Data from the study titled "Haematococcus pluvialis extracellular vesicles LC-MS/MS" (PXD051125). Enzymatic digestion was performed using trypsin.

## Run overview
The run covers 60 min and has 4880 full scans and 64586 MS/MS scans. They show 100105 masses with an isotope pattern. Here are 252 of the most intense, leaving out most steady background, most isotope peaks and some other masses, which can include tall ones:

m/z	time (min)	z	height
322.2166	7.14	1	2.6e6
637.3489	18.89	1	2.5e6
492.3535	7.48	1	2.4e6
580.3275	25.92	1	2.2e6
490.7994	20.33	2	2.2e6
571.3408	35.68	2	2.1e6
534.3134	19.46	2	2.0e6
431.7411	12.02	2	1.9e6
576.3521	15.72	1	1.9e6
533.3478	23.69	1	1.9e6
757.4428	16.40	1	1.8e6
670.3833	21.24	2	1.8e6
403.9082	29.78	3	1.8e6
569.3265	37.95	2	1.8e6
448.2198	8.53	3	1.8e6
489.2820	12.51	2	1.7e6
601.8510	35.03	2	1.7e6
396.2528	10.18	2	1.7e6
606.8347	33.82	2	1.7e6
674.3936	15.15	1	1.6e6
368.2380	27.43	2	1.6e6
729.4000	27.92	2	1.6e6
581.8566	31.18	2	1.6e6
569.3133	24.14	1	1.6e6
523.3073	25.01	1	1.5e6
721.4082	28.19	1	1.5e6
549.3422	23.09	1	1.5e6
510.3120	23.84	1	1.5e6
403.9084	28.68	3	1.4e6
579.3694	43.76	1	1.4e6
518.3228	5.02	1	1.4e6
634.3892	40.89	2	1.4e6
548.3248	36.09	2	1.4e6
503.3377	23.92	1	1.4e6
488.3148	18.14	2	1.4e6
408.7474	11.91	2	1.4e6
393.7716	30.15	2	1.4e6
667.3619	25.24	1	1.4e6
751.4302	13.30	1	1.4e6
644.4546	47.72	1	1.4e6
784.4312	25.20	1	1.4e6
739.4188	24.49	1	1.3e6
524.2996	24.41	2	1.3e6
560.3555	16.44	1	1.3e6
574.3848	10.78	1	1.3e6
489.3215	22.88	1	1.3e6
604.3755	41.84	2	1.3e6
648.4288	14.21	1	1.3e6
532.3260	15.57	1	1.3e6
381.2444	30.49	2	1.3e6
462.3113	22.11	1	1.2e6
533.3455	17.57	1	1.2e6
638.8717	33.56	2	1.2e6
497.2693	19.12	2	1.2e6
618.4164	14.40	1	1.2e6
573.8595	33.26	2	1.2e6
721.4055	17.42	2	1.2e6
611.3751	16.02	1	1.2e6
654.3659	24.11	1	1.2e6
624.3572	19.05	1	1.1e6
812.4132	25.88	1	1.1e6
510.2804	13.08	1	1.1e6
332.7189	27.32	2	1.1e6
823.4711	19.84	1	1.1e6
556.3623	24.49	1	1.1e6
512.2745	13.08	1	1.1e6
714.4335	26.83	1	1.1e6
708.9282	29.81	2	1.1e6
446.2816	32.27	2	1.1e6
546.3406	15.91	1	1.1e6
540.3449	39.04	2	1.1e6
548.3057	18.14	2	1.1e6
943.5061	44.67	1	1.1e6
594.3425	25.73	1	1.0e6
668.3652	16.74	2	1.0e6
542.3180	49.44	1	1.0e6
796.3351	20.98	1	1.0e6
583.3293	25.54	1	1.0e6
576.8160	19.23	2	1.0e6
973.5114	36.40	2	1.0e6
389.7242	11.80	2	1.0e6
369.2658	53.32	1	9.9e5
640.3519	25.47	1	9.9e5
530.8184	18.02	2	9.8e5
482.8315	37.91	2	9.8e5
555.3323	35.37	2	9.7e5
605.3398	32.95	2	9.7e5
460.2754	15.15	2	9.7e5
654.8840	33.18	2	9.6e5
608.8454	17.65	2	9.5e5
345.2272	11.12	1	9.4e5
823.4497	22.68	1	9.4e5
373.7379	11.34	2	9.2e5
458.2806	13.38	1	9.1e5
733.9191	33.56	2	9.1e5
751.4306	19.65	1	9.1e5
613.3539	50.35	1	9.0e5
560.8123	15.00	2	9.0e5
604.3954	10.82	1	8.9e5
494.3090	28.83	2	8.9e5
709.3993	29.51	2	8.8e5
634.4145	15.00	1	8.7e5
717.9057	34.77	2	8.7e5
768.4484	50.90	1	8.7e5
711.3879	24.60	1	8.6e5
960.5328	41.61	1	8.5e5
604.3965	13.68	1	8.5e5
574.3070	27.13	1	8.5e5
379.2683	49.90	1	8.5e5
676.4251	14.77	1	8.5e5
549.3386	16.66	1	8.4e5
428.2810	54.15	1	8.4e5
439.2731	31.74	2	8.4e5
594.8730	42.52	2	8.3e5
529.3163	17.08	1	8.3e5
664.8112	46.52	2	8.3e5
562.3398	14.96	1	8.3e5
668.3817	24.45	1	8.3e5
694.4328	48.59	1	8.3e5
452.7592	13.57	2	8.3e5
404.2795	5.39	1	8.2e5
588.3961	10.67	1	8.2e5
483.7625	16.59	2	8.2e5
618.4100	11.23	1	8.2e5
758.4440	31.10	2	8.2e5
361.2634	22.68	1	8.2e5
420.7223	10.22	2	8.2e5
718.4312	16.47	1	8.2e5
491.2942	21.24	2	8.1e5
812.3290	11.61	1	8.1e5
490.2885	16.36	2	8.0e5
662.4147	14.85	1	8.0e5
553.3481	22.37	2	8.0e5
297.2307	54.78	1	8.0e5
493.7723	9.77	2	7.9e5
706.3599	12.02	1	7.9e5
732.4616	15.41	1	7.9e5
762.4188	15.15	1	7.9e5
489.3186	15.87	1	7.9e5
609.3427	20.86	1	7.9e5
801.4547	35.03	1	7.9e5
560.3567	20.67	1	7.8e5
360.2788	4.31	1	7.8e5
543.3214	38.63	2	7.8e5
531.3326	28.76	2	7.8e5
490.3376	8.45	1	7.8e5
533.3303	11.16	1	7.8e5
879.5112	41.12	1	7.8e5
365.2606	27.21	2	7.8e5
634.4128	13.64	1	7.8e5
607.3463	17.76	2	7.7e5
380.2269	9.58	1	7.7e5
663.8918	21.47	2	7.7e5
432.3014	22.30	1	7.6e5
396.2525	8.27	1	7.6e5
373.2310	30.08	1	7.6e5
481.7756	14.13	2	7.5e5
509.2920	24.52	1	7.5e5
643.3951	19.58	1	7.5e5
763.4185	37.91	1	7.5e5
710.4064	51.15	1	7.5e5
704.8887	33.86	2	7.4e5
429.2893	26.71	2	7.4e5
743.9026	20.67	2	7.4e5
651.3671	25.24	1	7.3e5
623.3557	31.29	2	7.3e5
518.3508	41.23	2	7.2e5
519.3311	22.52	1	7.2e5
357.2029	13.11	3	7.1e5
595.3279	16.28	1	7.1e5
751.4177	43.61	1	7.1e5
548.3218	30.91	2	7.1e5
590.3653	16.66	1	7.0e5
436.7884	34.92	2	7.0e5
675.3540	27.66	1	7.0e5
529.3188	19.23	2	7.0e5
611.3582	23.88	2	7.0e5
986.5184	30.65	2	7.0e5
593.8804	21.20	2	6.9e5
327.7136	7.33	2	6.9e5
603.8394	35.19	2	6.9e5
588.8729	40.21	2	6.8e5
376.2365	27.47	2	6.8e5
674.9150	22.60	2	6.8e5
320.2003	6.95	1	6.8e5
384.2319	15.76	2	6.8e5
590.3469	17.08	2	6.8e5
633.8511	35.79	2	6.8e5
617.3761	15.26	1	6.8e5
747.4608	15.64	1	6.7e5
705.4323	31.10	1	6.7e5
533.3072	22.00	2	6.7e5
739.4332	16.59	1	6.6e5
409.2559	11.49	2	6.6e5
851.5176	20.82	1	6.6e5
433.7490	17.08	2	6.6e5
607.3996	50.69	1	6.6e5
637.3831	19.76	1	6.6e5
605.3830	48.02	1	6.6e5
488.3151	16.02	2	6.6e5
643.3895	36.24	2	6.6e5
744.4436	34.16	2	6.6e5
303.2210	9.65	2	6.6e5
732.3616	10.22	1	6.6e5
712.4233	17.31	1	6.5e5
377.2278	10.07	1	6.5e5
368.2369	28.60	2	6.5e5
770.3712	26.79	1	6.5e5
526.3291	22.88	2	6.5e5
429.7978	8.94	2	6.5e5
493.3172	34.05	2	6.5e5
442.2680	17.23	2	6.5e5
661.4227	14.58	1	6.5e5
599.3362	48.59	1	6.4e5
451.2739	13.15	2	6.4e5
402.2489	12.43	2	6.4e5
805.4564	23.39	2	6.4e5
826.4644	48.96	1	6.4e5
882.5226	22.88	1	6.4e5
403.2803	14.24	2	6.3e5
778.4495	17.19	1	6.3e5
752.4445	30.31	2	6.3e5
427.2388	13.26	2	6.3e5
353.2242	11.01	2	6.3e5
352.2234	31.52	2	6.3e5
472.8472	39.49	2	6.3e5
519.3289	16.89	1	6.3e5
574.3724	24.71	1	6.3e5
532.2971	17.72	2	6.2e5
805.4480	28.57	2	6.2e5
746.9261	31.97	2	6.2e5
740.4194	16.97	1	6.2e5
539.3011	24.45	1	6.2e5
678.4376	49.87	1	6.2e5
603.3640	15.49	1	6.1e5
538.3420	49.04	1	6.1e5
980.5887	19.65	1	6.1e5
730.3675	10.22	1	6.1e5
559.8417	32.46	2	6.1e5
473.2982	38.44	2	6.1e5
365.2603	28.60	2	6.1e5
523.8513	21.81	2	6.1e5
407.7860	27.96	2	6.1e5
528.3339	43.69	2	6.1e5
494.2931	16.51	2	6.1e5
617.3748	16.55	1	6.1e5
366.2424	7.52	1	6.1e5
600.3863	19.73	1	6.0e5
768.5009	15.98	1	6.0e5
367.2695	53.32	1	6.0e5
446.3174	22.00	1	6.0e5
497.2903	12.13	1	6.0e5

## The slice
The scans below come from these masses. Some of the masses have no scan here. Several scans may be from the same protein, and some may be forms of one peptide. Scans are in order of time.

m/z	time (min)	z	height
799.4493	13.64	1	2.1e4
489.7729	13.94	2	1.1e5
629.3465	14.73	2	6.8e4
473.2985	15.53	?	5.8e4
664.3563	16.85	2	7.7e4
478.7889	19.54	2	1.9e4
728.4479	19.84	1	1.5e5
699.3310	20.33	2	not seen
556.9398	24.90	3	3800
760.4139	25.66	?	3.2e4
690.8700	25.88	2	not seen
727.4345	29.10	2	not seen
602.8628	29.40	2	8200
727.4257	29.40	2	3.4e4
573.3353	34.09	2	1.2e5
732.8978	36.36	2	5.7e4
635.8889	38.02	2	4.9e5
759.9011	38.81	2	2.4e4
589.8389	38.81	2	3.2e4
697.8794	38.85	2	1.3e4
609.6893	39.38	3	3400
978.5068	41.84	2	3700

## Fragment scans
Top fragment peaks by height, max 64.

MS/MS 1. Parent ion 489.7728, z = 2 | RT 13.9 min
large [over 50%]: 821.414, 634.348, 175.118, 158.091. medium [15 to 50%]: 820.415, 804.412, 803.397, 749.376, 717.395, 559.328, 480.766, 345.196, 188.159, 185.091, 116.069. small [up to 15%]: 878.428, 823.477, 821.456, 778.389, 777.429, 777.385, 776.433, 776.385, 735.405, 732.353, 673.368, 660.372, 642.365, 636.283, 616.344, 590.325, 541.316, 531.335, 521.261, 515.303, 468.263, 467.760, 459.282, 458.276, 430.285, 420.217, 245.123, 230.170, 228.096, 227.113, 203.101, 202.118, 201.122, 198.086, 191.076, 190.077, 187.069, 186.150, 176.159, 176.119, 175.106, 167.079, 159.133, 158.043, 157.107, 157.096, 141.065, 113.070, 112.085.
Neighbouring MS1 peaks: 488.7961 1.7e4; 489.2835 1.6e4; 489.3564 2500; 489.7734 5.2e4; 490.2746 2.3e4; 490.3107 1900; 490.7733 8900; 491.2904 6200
Explained peaks: 112.085: R-NH3 immonium, 157.107: y1-H2O, 158.091: y1-NH3, 175.106: TT-CO internal, 175.118: y1, 185.091: TT-H2O internal, 203.101: TT internal, 230.170: intact tag, 245.123: y2-NH3, 345.196: b1, 420.217: y4, 430.285: a2, 458.276: b2, 480.766: precursor-H2O++, 521.261: y5, 531.335: a3, 541.316: b3-H2O, 559.328: b3, 616.344: y6-H2O, 634.348: y6, 642.365: b4-H2O, 660.372: b4, 717.395: b5
Best hit: [+229.1629]-DITTGSR
How sure: 95%

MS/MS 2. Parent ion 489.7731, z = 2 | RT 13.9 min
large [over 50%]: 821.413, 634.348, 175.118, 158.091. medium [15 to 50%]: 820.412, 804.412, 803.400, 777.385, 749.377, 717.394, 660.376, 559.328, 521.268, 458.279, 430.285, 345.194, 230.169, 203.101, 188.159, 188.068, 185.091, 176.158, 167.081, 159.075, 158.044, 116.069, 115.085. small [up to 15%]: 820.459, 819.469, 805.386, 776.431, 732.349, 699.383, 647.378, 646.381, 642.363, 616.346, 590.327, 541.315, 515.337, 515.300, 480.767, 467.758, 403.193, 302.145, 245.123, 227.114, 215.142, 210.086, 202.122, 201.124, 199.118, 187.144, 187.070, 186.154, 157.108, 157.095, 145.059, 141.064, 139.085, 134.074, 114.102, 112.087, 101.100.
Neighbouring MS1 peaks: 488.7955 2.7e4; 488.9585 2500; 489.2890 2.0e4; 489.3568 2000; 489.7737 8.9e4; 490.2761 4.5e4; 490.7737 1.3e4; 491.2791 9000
The same precursor as scan 1 and at about the same time. Recurring here: scan 1's b1, b2, b3, b4, b5, y1, y5 and y6.
Explained peaks: 112.087: R-NH3 immonium, 141.064: TG-H2O internal, 145.059: GS internal, 157.108: y1-H2O, 158.091: y1-NH3, 159.075: TG internal, 175.118: y1, 185.091: TT-H2O internal, 203.101: TT internal, 230.169: intact tag, 245.123: y2-NH3, 302.145: y3-NH3, 345.194: b1, 403.193: y4-NH3, 430.285: a2, 458.279: b2, 480.767: precursor-H2O++, 521.268: y5, 541.315: b3-H2O, 559.328: b3, 616.346: y6-H2O, 634.348: y6, 642.363: b4-H2O, 660.376: b4, 699.383: b5-H2O, 717.394: b5
Best hit: [+229.1629]-DITTGSR
How sure: 99%

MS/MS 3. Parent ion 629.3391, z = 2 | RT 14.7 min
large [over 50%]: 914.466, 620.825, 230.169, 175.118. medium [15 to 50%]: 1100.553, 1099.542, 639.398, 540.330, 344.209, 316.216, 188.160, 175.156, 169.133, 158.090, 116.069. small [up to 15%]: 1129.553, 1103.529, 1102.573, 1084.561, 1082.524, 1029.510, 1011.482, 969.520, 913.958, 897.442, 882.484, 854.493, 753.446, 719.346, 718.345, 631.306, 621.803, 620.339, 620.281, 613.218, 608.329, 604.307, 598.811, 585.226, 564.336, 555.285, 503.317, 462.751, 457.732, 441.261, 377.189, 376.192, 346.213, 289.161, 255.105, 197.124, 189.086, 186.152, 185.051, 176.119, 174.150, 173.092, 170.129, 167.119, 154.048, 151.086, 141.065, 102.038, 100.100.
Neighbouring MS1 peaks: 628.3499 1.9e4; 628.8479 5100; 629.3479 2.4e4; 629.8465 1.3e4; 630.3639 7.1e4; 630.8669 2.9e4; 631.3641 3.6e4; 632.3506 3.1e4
Explained peaks: 158.090: y1-NH3, 175.118: y1, 230.169: intact tag, 289.161: y2, 316.216: a1, 344.209: b1, 376.192: y3, 441.261: b2, 457.732: y8++, 540.330: b3, 620.339: precursor-H2O++, 620.825: precursor-NH3++, 639.398: b4, 718.345: y6, 753.446: b5, 854.493: a6, 882.484: b6, 897.442: y8-NH3, 914.466: y8, 969.520: b7
Best hit: [+229.1629]-NPVVNESNR
How sure: 99%

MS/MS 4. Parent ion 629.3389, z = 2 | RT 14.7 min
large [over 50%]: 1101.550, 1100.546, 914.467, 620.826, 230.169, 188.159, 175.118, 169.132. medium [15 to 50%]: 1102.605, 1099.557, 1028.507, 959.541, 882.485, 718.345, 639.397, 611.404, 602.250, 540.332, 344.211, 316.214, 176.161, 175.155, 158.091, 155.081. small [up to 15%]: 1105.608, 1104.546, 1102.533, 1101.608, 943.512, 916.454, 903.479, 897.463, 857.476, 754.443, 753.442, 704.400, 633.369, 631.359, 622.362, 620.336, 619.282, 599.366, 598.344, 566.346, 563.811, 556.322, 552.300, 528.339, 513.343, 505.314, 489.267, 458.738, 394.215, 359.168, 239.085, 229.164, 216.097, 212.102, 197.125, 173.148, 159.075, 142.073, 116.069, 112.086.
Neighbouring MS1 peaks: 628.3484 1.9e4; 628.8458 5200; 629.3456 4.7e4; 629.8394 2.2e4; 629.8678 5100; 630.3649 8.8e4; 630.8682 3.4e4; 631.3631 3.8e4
The same precursor as scan 3 and at about the same time. Shared peaks include that scan's b1, b3, b4, b5, b6, y1, y6 and y8.
Explained peaks: 112.086: R-NH3 immonium, 158.091: y1-NH3, 175.118: y1, 230.169: intact tag, 316.214: a1, 344.211: b1, 359.168: y3-NH3, 540.332: b3, 602.250: y5-NH3, 611.404: a4, 619.282: y5, 620.336: precursor-H2O++, 620.826: precursor-NH3++, 639.397: b4, 718.345: y6, 753.442: b5, 882.485: b6, 914.467: y8
Best hit: [+229.1629]-NPVVNESNR
How sure: 99%

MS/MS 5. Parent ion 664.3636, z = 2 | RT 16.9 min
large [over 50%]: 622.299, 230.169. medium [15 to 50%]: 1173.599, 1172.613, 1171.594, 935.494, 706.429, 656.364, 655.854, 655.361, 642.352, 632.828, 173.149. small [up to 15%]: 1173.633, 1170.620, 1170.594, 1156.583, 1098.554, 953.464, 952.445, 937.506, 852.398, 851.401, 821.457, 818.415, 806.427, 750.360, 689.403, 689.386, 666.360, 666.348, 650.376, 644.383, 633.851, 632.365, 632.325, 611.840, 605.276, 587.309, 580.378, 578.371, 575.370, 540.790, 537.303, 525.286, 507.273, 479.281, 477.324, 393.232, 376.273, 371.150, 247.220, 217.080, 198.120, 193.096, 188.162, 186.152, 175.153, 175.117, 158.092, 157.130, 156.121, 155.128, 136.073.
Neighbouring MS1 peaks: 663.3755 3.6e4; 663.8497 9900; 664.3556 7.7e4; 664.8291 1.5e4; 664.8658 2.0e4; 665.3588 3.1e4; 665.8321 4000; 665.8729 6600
Explained peaks: 136.073: Y immonium, 230.169: intact tag, 376.273: y1, 393.232: b1, 477.324: y2, 479.281: a2, 507.273: b2, 578.371: y3, 605.276: b3-NH3, 622.299: b3, 655.361: precursor-H2O++, 655.854: precursor-NH3++, 689.403: y4-NH3, 706.429: y4, 750.360: b4, 821.457: y5, 851.401: b5, 935.494: y6, 952.445: b6
Best hit: [+229.1629]-YNDQTTK[+229.1629]
How sure: 99%

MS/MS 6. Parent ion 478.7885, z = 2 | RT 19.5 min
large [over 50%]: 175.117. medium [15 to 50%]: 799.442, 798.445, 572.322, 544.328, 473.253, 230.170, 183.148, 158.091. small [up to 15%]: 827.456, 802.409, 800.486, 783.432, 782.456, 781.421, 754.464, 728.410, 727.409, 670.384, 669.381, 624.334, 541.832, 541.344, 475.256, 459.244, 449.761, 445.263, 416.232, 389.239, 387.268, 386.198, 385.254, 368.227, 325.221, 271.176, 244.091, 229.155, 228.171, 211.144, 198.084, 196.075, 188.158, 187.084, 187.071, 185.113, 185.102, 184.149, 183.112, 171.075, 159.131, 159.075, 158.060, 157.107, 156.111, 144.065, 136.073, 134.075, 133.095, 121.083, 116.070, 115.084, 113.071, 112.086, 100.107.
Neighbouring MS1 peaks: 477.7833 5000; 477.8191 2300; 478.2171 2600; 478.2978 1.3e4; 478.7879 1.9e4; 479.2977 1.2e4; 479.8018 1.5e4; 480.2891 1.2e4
Explained peaks: 112.086: R-NH3 immonium, 157.107: y1-H2O, 158.091: y1-NH3, 159.075: EG-CO internal, 175.117: y1, 183.148: PL-CO internal, 187.071: EG internal, 211.144: PL internal, 230.170: intact tag, 271.176: y5++, 368.227: y3-NH3, 385.254: y3, 416.232: b2, 445.263: a3, 473.253: b3, 541.344: y5, 544.328: a4, 572.322: b4, 669.381: b5, 670.384: y6, 754.464: a6, 782.456: b6
Best hit: [+229.1629]-GEGVPLR
How sure: 98%

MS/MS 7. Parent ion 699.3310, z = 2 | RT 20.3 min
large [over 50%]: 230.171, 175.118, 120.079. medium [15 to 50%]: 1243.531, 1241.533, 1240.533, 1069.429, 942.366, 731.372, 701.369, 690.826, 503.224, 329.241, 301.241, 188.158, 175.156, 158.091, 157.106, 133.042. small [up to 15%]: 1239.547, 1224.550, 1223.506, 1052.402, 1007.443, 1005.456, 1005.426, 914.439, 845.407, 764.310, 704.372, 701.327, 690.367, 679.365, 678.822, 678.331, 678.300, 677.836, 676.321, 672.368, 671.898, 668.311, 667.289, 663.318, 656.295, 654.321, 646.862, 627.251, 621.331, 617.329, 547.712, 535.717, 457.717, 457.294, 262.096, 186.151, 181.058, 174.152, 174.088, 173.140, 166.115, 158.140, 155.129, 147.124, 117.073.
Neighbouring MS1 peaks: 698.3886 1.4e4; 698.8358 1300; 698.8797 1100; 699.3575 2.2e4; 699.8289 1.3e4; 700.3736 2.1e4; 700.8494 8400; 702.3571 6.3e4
Explained peaks: 120.079: F immonium, 133.042: C(cam) immonium, 158.091: y1-NH3, 175.118: y1, 230.171: intact tag, 301.241: a1, 329.241: b1, 457.294: b2, 617.329: b3, 667.289: y5, 690.826: precursor-NH3++, 731.372: b4, 764.310: y6-NH3, 845.407: b5, 1005.456: b6, 1052.402: y8-NH3, 1069.429: y8
Best hit: [+229.1629]-VQC[+57.0215]NNC[+57.0215]FAR
How sure: 99%

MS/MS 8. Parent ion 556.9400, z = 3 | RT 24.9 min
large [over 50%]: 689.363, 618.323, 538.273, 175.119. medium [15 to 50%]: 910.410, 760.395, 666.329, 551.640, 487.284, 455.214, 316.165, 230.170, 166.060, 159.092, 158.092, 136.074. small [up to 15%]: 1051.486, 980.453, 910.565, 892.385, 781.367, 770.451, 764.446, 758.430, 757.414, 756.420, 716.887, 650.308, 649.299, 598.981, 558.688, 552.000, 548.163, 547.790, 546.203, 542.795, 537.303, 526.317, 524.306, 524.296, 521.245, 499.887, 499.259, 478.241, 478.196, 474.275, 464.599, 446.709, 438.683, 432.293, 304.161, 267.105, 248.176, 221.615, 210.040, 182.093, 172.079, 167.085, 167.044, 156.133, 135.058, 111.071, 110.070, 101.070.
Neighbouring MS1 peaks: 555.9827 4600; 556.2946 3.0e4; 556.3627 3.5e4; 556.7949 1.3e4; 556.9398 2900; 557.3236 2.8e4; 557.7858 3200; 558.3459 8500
Explained peaks: 101.070: Q immonium, 110.070: H immonium, 158.092: y1-NH3, 159.092: W immonium, 175.119: y1, 230.170: intact tag, 304.161: y2, 455.214: y7++, 487.284: b2, 521.245: y4-NH3, 538.273: y4, 618.323: b3, 649.299: y5-NH3, 666.329: y5, 689.363: b4, 760.395: b5, 781.367: y6, 892.385: y7-NH3, 980.453: y8, 1051.486: y9
Best hit: [+229.1629]-AWMAAQDQPHER
How sure: 99%

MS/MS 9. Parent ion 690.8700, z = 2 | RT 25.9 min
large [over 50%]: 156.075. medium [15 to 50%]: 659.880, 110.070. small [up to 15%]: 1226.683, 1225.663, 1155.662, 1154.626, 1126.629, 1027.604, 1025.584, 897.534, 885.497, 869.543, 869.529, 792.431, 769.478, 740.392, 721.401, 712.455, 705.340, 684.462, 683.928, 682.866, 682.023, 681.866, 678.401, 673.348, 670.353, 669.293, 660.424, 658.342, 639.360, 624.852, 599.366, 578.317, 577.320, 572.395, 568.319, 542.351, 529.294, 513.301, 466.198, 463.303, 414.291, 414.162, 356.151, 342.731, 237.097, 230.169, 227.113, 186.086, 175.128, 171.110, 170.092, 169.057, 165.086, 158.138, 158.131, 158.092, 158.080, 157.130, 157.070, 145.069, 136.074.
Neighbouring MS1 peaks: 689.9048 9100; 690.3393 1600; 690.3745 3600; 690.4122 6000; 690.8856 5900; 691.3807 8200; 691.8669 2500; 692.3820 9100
Explained peaks: 110.070: H immonium, 156.075: y1, 158.092: QG-CO internal, 171.110: GL internal, 186.086: QG internal, 227.113: y2, 230.169: intact tag, 356.151: y3, 414.291: b2, 466.198: y4-H2O, 542.351: b3, 599.366: b4, 669.293: y6, 681.866: precursor-H2O++, 684.462: a5, 712.455: b5, 769.478: b6, 869.543: a7, 897.534: b7, 1025.584: b8, 1154.626: b9, 1225.663: b10
Best hit: [+229.1629]-ALQGLGQQEAH
How sure: 99%

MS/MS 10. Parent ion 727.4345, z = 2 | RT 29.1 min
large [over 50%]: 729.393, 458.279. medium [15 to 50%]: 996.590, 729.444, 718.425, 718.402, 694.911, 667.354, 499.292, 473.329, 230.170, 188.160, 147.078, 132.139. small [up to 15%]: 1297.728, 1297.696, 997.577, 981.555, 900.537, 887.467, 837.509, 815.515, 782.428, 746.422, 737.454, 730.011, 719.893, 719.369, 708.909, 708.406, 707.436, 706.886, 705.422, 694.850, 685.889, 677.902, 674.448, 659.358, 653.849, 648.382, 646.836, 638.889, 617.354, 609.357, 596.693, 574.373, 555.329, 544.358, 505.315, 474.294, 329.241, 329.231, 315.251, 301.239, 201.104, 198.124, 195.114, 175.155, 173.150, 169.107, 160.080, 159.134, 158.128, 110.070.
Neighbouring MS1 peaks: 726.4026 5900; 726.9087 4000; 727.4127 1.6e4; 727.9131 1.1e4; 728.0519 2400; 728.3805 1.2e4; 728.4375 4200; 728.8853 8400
Explained peaks: 230.170: intact tag, 301.239: a1, 329.241: b1, 458.279: b2, 473.329: y2, 555.329: b3, 574.373: y3, 718.425: precursor-H2O++, 981.555: b7, 996.590: y7
Best hit: [+229.1629]-VEPPEVTPK[+229.1629]
How sure: 98%

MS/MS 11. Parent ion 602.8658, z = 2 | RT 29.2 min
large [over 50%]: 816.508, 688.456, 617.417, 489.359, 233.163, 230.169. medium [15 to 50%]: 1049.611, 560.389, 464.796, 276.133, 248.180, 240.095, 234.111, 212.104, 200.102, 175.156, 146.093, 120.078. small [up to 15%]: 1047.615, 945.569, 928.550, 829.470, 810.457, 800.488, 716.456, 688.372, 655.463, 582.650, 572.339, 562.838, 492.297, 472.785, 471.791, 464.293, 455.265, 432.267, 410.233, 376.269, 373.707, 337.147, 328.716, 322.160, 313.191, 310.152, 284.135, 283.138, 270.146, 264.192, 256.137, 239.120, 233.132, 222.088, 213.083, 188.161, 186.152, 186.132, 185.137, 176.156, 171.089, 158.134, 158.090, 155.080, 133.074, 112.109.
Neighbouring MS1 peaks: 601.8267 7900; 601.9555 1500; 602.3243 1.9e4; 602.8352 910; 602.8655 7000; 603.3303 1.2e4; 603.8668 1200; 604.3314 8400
Explained peaks: 120.078: F immonium, 200.102: AGA internal, 230.169: intact tag, 233.163: a2, 376.269: y1, 472.785: y7++, 489.359: y2, 560.389: y3, 617.417: y4, 688.456: y5, 816.508: y6, 829.470: b8
Best hit: LFQQAGALK[+229.1629]
How sure: 99%

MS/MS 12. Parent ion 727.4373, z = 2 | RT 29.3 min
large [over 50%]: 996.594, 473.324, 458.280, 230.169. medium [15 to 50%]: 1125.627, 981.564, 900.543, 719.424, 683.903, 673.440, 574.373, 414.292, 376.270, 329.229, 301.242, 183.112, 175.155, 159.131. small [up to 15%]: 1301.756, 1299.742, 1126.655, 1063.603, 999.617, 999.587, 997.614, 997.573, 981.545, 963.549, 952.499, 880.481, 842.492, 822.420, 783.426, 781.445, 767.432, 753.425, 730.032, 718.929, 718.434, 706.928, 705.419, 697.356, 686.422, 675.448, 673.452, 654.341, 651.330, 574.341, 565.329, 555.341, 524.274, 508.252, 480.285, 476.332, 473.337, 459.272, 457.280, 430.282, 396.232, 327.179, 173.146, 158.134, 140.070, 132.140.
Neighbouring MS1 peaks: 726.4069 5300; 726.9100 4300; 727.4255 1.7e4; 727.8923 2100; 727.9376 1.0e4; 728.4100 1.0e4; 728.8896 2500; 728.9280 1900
Same precursor as scan 10 and at about the same time. Recurring here: that scan's b2, b3, b7, y2, y3 and y7.
Explained peaks: 230.169: intact tag, 301.242: a1, 376.270: y1, 430.282: a2, 458.280: b2, 473.324: y2, 555.341: b3, 574.373: y3, 673.440: y4, 718.434: precursor-H2O++, 718.929: precursor-NH3++, 719.424: precursor-NH3++ M+1, 880.481: b6, 963.549: b7-H2O, 981.545: b7, 996.594: y7, 1125.627: y8
Best hit: [+229.1629]-VEPPEVTPK[+229.1629]
How sure: 99%

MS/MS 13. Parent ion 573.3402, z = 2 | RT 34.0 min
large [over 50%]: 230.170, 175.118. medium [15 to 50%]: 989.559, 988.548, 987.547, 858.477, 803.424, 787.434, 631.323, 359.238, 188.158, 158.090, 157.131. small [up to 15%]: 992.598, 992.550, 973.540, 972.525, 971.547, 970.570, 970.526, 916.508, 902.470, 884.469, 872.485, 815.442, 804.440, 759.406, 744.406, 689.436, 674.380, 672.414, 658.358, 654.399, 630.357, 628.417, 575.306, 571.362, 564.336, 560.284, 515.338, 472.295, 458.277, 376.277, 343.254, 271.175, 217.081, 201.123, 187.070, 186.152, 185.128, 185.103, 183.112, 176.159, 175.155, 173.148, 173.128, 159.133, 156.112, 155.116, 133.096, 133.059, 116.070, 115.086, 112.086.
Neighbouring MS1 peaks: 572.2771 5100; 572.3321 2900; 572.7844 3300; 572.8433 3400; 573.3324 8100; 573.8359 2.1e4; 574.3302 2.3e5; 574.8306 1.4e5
Explained peaks: 112.086: R-NH3 immonium, 157.131: AI-CO internal, 158.090: y1-NH3, 173.128: VT-CO internal, 175.118: y1, 183.112: VT-H2O internal, 185.128: AI internal, 187.070: DA internal, 201.123: VT internal, 217.081: TD internal, 230.170: intact tag, 271.175: y2-NH3, 343.254: b1, 359.238: y3, 472.295: b2, 564.336: precursor-H2O++, 571.362: b3, 575.306: y5, 654.399: b4-H2O, 672.414: b4, 674.380: y6, 787.434: b5, 803.424: y7, 858.477: b6, 971.547: b7
Best hit: [+229.1629]-LEVTDAIR
How sure: 99%

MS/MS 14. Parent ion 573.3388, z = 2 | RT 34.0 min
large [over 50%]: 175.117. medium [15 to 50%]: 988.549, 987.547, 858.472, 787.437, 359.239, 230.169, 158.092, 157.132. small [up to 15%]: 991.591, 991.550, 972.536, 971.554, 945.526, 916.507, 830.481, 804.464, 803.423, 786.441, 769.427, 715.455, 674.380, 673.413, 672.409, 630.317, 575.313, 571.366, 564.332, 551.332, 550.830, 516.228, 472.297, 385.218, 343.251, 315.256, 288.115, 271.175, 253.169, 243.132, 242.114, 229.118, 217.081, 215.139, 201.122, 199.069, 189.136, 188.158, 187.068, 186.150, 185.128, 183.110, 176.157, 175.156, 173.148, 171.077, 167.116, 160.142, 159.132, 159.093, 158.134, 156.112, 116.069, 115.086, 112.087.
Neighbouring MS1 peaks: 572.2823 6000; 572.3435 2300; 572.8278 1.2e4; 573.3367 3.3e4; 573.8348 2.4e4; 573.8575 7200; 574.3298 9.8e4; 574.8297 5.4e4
Same precursor as scan 13 and at about the same time. The peaks in common include scan 13's b5, b6, b7, y1, y3, y5, y6 and y7.
Explained peaks: 112.087: R-NH3 immonium, 157.132: AI-CO internal, 158.092: y1-NH3, 158.134: AI-CO internal M+1, 159.093: y1-NH3 M+1, 175.117: y1, 183.110: VT-H2O internal, 185.128: AI internal, 187.068: DA internal, 199.069: TD-H2O internal, 201.122: VT internal, 217.081: TD internal, 229.118: EV internal, 230.169: intact tag, 271.175: y2-NH3, 288.115: TDA internal, 315.256: a1, 343.251: b1, 359.239: y3, 472.297: b2, 564.332: precursor-H2O++, 571.366: b3, 575.313: y5, 672.409: b4, 674.380: y6, 769.427: b5-H2O, 787.437: b5, 803.423: y7, 830.481: a6, 858.472: b6, 971.554: b7
Best hit: [+229.1629]-LEVTDAIR
How sure: 99%

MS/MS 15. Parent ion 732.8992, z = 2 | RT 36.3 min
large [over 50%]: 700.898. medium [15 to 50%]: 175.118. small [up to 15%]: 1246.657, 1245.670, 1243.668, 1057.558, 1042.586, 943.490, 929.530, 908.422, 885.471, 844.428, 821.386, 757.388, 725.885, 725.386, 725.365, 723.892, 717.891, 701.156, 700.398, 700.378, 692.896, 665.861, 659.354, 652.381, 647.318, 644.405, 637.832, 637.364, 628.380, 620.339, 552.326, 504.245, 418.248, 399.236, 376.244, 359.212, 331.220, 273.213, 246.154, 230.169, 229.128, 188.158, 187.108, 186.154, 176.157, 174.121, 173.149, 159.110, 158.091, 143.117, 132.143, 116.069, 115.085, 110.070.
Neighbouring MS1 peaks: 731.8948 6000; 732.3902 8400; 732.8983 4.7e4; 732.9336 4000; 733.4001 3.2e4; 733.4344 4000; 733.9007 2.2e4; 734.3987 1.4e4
Explained peaks: 158.091: y1-NH3, 175.118: y1, 229.128: y2-NH3, 230.169: intact tag, 246.154: y2, 331.220: a1, 359.212: b1, 418.248: a2, 644.405: y6, 700.898: precursor-CH4SO++, 723.892: precursor-H2O++, 757.388: b5-CH4SO, 821.386: b5, 908.422: b6, 943.490: b7-CH4SO, 1042.586: y10-CH4SO
Best hit: [+229.1629]-ESM[+15.9949]LDSVLVAR
How sure: 99%

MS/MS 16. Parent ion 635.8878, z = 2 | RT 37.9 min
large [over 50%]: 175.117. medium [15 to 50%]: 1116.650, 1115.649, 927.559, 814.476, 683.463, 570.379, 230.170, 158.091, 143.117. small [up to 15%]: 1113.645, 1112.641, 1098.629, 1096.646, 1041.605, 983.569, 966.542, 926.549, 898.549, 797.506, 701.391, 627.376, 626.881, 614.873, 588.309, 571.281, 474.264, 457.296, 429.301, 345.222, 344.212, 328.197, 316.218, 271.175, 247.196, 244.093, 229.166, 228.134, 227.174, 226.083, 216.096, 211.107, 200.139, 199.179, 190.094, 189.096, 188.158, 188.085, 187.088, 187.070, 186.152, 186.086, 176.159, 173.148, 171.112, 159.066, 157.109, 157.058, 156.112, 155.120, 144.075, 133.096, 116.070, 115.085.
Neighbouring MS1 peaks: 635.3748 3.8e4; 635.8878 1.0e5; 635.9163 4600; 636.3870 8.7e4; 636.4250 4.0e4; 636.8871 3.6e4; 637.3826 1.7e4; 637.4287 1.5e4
Explained peaks: 143.117: GI-CO internal, 157.109: y1-H2O, 158.091: y1-NH3, 171.112: GI internal, 175.117: y1, 187.070: EG internal, 199.179: IL-CO internal, 200.139: LN-CO internal, 216.096: NE-CO internal, 226.083: NE-H2O internal, 227.174: IL internal, 228.134: LN internal, 230.170: intact tag, 244.093: NE internal, 271.175: y2-NH3, 316.218: a1, 328.197: y3-NH3, 344.212: b1, 345.222: y3, 429.301: a2, 457.296: b2, 474.264: y4, 570.379: b3, 571.281: y5-NH3, 588.309: y5, 626.881: precursor-H2O++, 627.376: precursor-NH3++, 683.463: b4, 701.391: y6, 797.506: b5, 814.476: y7, 898.549: a6, 926.549: b6, 927.559: y8, 966.542: b7-NH3, 983.569: b7, 1096.646: b8
Best hit: [+229.1629]-NILLNEGIR
How sure: 99%

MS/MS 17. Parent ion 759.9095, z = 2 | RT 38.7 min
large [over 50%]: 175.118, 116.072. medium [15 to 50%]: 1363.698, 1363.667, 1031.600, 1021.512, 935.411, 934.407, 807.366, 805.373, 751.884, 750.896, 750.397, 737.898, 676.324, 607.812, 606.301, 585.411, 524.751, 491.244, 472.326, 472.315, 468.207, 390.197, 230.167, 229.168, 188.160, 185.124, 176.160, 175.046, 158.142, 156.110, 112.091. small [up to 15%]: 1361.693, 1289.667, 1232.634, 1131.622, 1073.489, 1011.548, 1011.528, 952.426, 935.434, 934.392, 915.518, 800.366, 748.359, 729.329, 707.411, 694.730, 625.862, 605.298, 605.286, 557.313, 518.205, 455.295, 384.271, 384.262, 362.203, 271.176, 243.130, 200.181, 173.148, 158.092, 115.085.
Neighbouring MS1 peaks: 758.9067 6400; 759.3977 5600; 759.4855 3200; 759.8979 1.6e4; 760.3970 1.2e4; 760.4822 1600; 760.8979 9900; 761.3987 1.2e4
Explained peaks: 158.092: y1-NH3, 175.118: y1, 230.167: intact tag, 271.176: y2-NH3, 362.203: a1, 384.262: y3-NH3, 390.197: b1, 455.295: y4-NH3, 472.326: y4, 491.244: b2, 585.411: y5, 605.286: b3, 676.324: b4, 750.896: precursor-H2O++, 805.373: b5, 934.407: b6, 1011.548: y9-NH3
Best hit: [+229.1629]-C[+57.0215]TNAEELALLR
How sure: 99%

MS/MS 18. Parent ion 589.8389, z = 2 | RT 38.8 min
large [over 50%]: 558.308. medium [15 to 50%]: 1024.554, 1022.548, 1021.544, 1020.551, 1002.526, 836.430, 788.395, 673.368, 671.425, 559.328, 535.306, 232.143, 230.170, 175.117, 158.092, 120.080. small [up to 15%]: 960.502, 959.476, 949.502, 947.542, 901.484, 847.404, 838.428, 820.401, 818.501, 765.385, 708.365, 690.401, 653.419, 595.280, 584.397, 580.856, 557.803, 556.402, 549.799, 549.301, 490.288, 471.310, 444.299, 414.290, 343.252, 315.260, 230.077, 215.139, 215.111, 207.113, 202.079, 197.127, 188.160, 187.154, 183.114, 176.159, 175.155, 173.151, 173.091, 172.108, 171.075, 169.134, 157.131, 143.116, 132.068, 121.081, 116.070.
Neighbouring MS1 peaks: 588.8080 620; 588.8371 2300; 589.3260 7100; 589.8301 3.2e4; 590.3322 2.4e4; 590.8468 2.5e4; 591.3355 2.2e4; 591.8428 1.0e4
Explained peaks: 120.080: F immonium, 158.092: y1-NH3, 175.117: y1, 215.111: y2-NH3, 230.170: intact tag, 232.143: y2, 315.260: a1, 343.252: b1, 414.290: b2, 471.310: b3, 556.402: a4, 584.397: b4, 595.280: y5, 653.419: b5-H2O, 671.425: b5, 708.365: y6, 765.385: y7, 818.501: b6, 836.430: y8, 947.542: b7
Best hit: [+229.1629]-IAGISFEGR
How sure: 99%

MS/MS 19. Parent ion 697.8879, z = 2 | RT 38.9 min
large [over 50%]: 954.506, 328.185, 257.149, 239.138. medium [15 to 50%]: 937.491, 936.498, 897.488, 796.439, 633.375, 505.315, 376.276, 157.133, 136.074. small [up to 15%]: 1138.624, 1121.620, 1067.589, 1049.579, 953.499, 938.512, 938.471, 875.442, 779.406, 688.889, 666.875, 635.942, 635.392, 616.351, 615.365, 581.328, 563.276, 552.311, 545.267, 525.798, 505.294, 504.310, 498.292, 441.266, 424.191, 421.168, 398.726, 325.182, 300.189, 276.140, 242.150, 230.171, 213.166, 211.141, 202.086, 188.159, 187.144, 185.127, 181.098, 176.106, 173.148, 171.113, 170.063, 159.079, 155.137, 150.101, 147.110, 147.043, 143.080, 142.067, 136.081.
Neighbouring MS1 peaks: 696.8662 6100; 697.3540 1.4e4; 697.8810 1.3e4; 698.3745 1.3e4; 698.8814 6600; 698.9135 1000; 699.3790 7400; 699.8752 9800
Explained peaks: 136.074: Y immonium, 157.133: IA-CO internal, 171.113: IG internal, 185.127: IA internal, 230.171: intact tag, 239.138: b2-H2O, 242.150: AIG internal, 257.149: b2, 300.189: a3, 328.185: b3, 376.276: y1, 421.168: YQE internal, 441.266: b4, 498.292: b5, 505.315: y2, 581.328: b6-H2O, 615.365: y3-H2O, 616.351: y3-NH3, 633.375: y3, 688.889: precursor-H2O++, 779.406: y4-NH3, 796.439: y4, 897.488: y5, 936.498: y6-H2O, 937.491: y6-NH3, 954.506: y6, 1049.579: y7-H2O, 1067.589: y7, 1138.624: y8
Best hit: [+42.0106]-TIAIGTYQEK[+229.1629]
How sure: 99%

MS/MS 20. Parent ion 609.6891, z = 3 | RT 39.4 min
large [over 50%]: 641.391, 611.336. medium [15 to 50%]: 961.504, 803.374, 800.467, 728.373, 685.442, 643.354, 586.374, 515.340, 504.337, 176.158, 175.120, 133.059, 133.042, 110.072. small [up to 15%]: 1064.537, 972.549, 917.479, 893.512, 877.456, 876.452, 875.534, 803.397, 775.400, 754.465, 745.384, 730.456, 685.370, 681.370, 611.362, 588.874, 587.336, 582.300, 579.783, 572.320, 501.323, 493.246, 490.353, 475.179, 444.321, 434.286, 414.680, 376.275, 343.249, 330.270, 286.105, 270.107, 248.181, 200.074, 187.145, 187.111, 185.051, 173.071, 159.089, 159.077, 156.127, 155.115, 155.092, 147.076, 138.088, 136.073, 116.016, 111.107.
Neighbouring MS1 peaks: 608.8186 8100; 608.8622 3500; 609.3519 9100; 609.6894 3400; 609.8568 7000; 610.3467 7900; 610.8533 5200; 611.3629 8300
Explained peaks: 110.072: H immonium, 133.042: C(cam) immonium, 376.275: y1, 434.286: y5++, 504.337: y2, 515.340: b3, 586.374: b4, 641.391: y3, 685.442: b5, 754.465: y4, 800.467: b6
Best hit: [+229.1629]-TAIAVDC[+57.0215]ILHQK[+229.1629]
How sure: 99%

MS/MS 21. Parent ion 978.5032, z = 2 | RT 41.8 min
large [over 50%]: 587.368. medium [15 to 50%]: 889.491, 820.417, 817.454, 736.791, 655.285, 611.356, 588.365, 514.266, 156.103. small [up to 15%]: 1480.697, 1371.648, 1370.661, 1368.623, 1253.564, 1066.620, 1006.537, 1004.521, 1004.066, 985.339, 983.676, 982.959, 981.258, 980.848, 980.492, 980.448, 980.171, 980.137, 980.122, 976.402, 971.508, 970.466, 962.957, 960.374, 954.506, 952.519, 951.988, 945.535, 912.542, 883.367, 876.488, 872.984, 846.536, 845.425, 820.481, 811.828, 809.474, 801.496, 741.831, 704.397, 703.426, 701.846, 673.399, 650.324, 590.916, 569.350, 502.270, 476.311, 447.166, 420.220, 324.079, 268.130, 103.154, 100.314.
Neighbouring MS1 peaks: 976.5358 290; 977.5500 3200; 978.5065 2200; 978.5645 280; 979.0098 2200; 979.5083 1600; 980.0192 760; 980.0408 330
Explained peaks: 476.311: b2, 587.368: y3, 703.426: b4, 889.491: b6, 1004.521: b7, 1253.564: y9, 1480.697: y11
Best hit: [+229.1629]-FVNIADDSYDPNK[+229.1629]
How sure: 90%

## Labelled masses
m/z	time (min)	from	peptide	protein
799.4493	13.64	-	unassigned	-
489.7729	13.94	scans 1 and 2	[+229.1629]-DITTGSR	PX domain-containing protein (A0A699Z1F3)
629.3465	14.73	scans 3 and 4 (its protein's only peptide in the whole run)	[+229.1629]-NPVVNESNR	Protein CLEC16A (A0A699YJU7) (rests on one peptide)
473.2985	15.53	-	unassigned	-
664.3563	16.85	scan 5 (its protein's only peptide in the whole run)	[+229.1629]-YNDQTTK[+229.1629]	Uncharacterized protein (A0A699ZIU8) (rests on one peptide)
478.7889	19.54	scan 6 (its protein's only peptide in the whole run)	[+229.1629]-GEGVPLR	Oxidoreductase (A0A699YWL9) (rests on one peptide)
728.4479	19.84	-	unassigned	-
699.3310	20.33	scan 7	[+229.1629]-VQC[+57.0215]NNC[+57.0215]FAR	ATP synthase subunit alpha (A0A699YR74)
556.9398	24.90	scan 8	[+229.1629]-AWMAAQDQPHER	psbD
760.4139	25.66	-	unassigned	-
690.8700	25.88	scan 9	[+229.1629]-ALQGLGQQEAH	PX domain-containing protein (A0A699Z1F3)
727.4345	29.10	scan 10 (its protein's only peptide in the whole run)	[+229.1629]-VEPPEVTPK[+229.1629]	Aha1_N domain-containing protein (A0A6A0A7T6) (rests on one peptide)
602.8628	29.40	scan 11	LFQQAGALK[+229.1629]	ATP synthase subunit alpha (A0A699YR74)
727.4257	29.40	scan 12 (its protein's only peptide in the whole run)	[+229.1629]-VEPPEVTPK[+229.1629]	Aha1_N domain-containing protein (A0A6A0A7T6) (rests on one peptide)
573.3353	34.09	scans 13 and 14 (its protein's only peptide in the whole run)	[+229.1629]-LEVTDAIR	Ribosom_S30AE_C domain-containing protein (A0A699YJD5) (rests on one peptide)
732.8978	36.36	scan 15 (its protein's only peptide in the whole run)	[+229.1629]-ESM[+15.9949]LDSVLVAR	type I protein arginine methyltransferase (A0A699YNC3) (rests on one peptide)
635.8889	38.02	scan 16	[+229.1629]-NILLNEGIR	psbD
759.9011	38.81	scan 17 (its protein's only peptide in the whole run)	[+229.1629]-C[+57.0215]TNAEELALLR	Uncharacterized protein (A0A699ZQ21) (rests on one peptide)
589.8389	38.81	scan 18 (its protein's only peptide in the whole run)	[+229.1629]-IAGISFEGR	HIRAN domain-containing protein (A0A699ZWH5) (rests on one peptide)
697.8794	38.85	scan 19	[+42.0106]-TIAIGTYQEK[+229.1629]	psbD
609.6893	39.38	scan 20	[+229.1629]-TAIAVDC[+57.0215]ILHQK[+229.1629]	ATP synthase subunit alpha (A0A699YR74)
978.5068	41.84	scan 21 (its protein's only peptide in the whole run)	[+229.1629]-FVNIADDSYDPNK[+229.1629]	CBS domain-containing protein (A0A699YNT4) (rests on one peptide)

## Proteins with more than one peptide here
- Scans 1, 2 and 9: 2 peptides of PX domain-containing protein (HaLaN_12170, A0A699Z1F3, Haematococcus lacustris). These scans cover residues 52-58 and 131-141 of its 157 residues.
- Scans 7, 11 and 20: 3 peptides of ATP synthase subunit alpha (HaLaN_03720, A0A699YR74, Haematococcus lacustris). These scans cover residues 30-38, 122-133 and 165-173 of its 566 residues.
- Scans 8, 16 and 19: 3 peptides of Photosystem II D2 protein (psbD, A0A0S2IDI9, Haematococcus lacustris). These scans cover residues 5-14 and 321-341 of its 355 residues.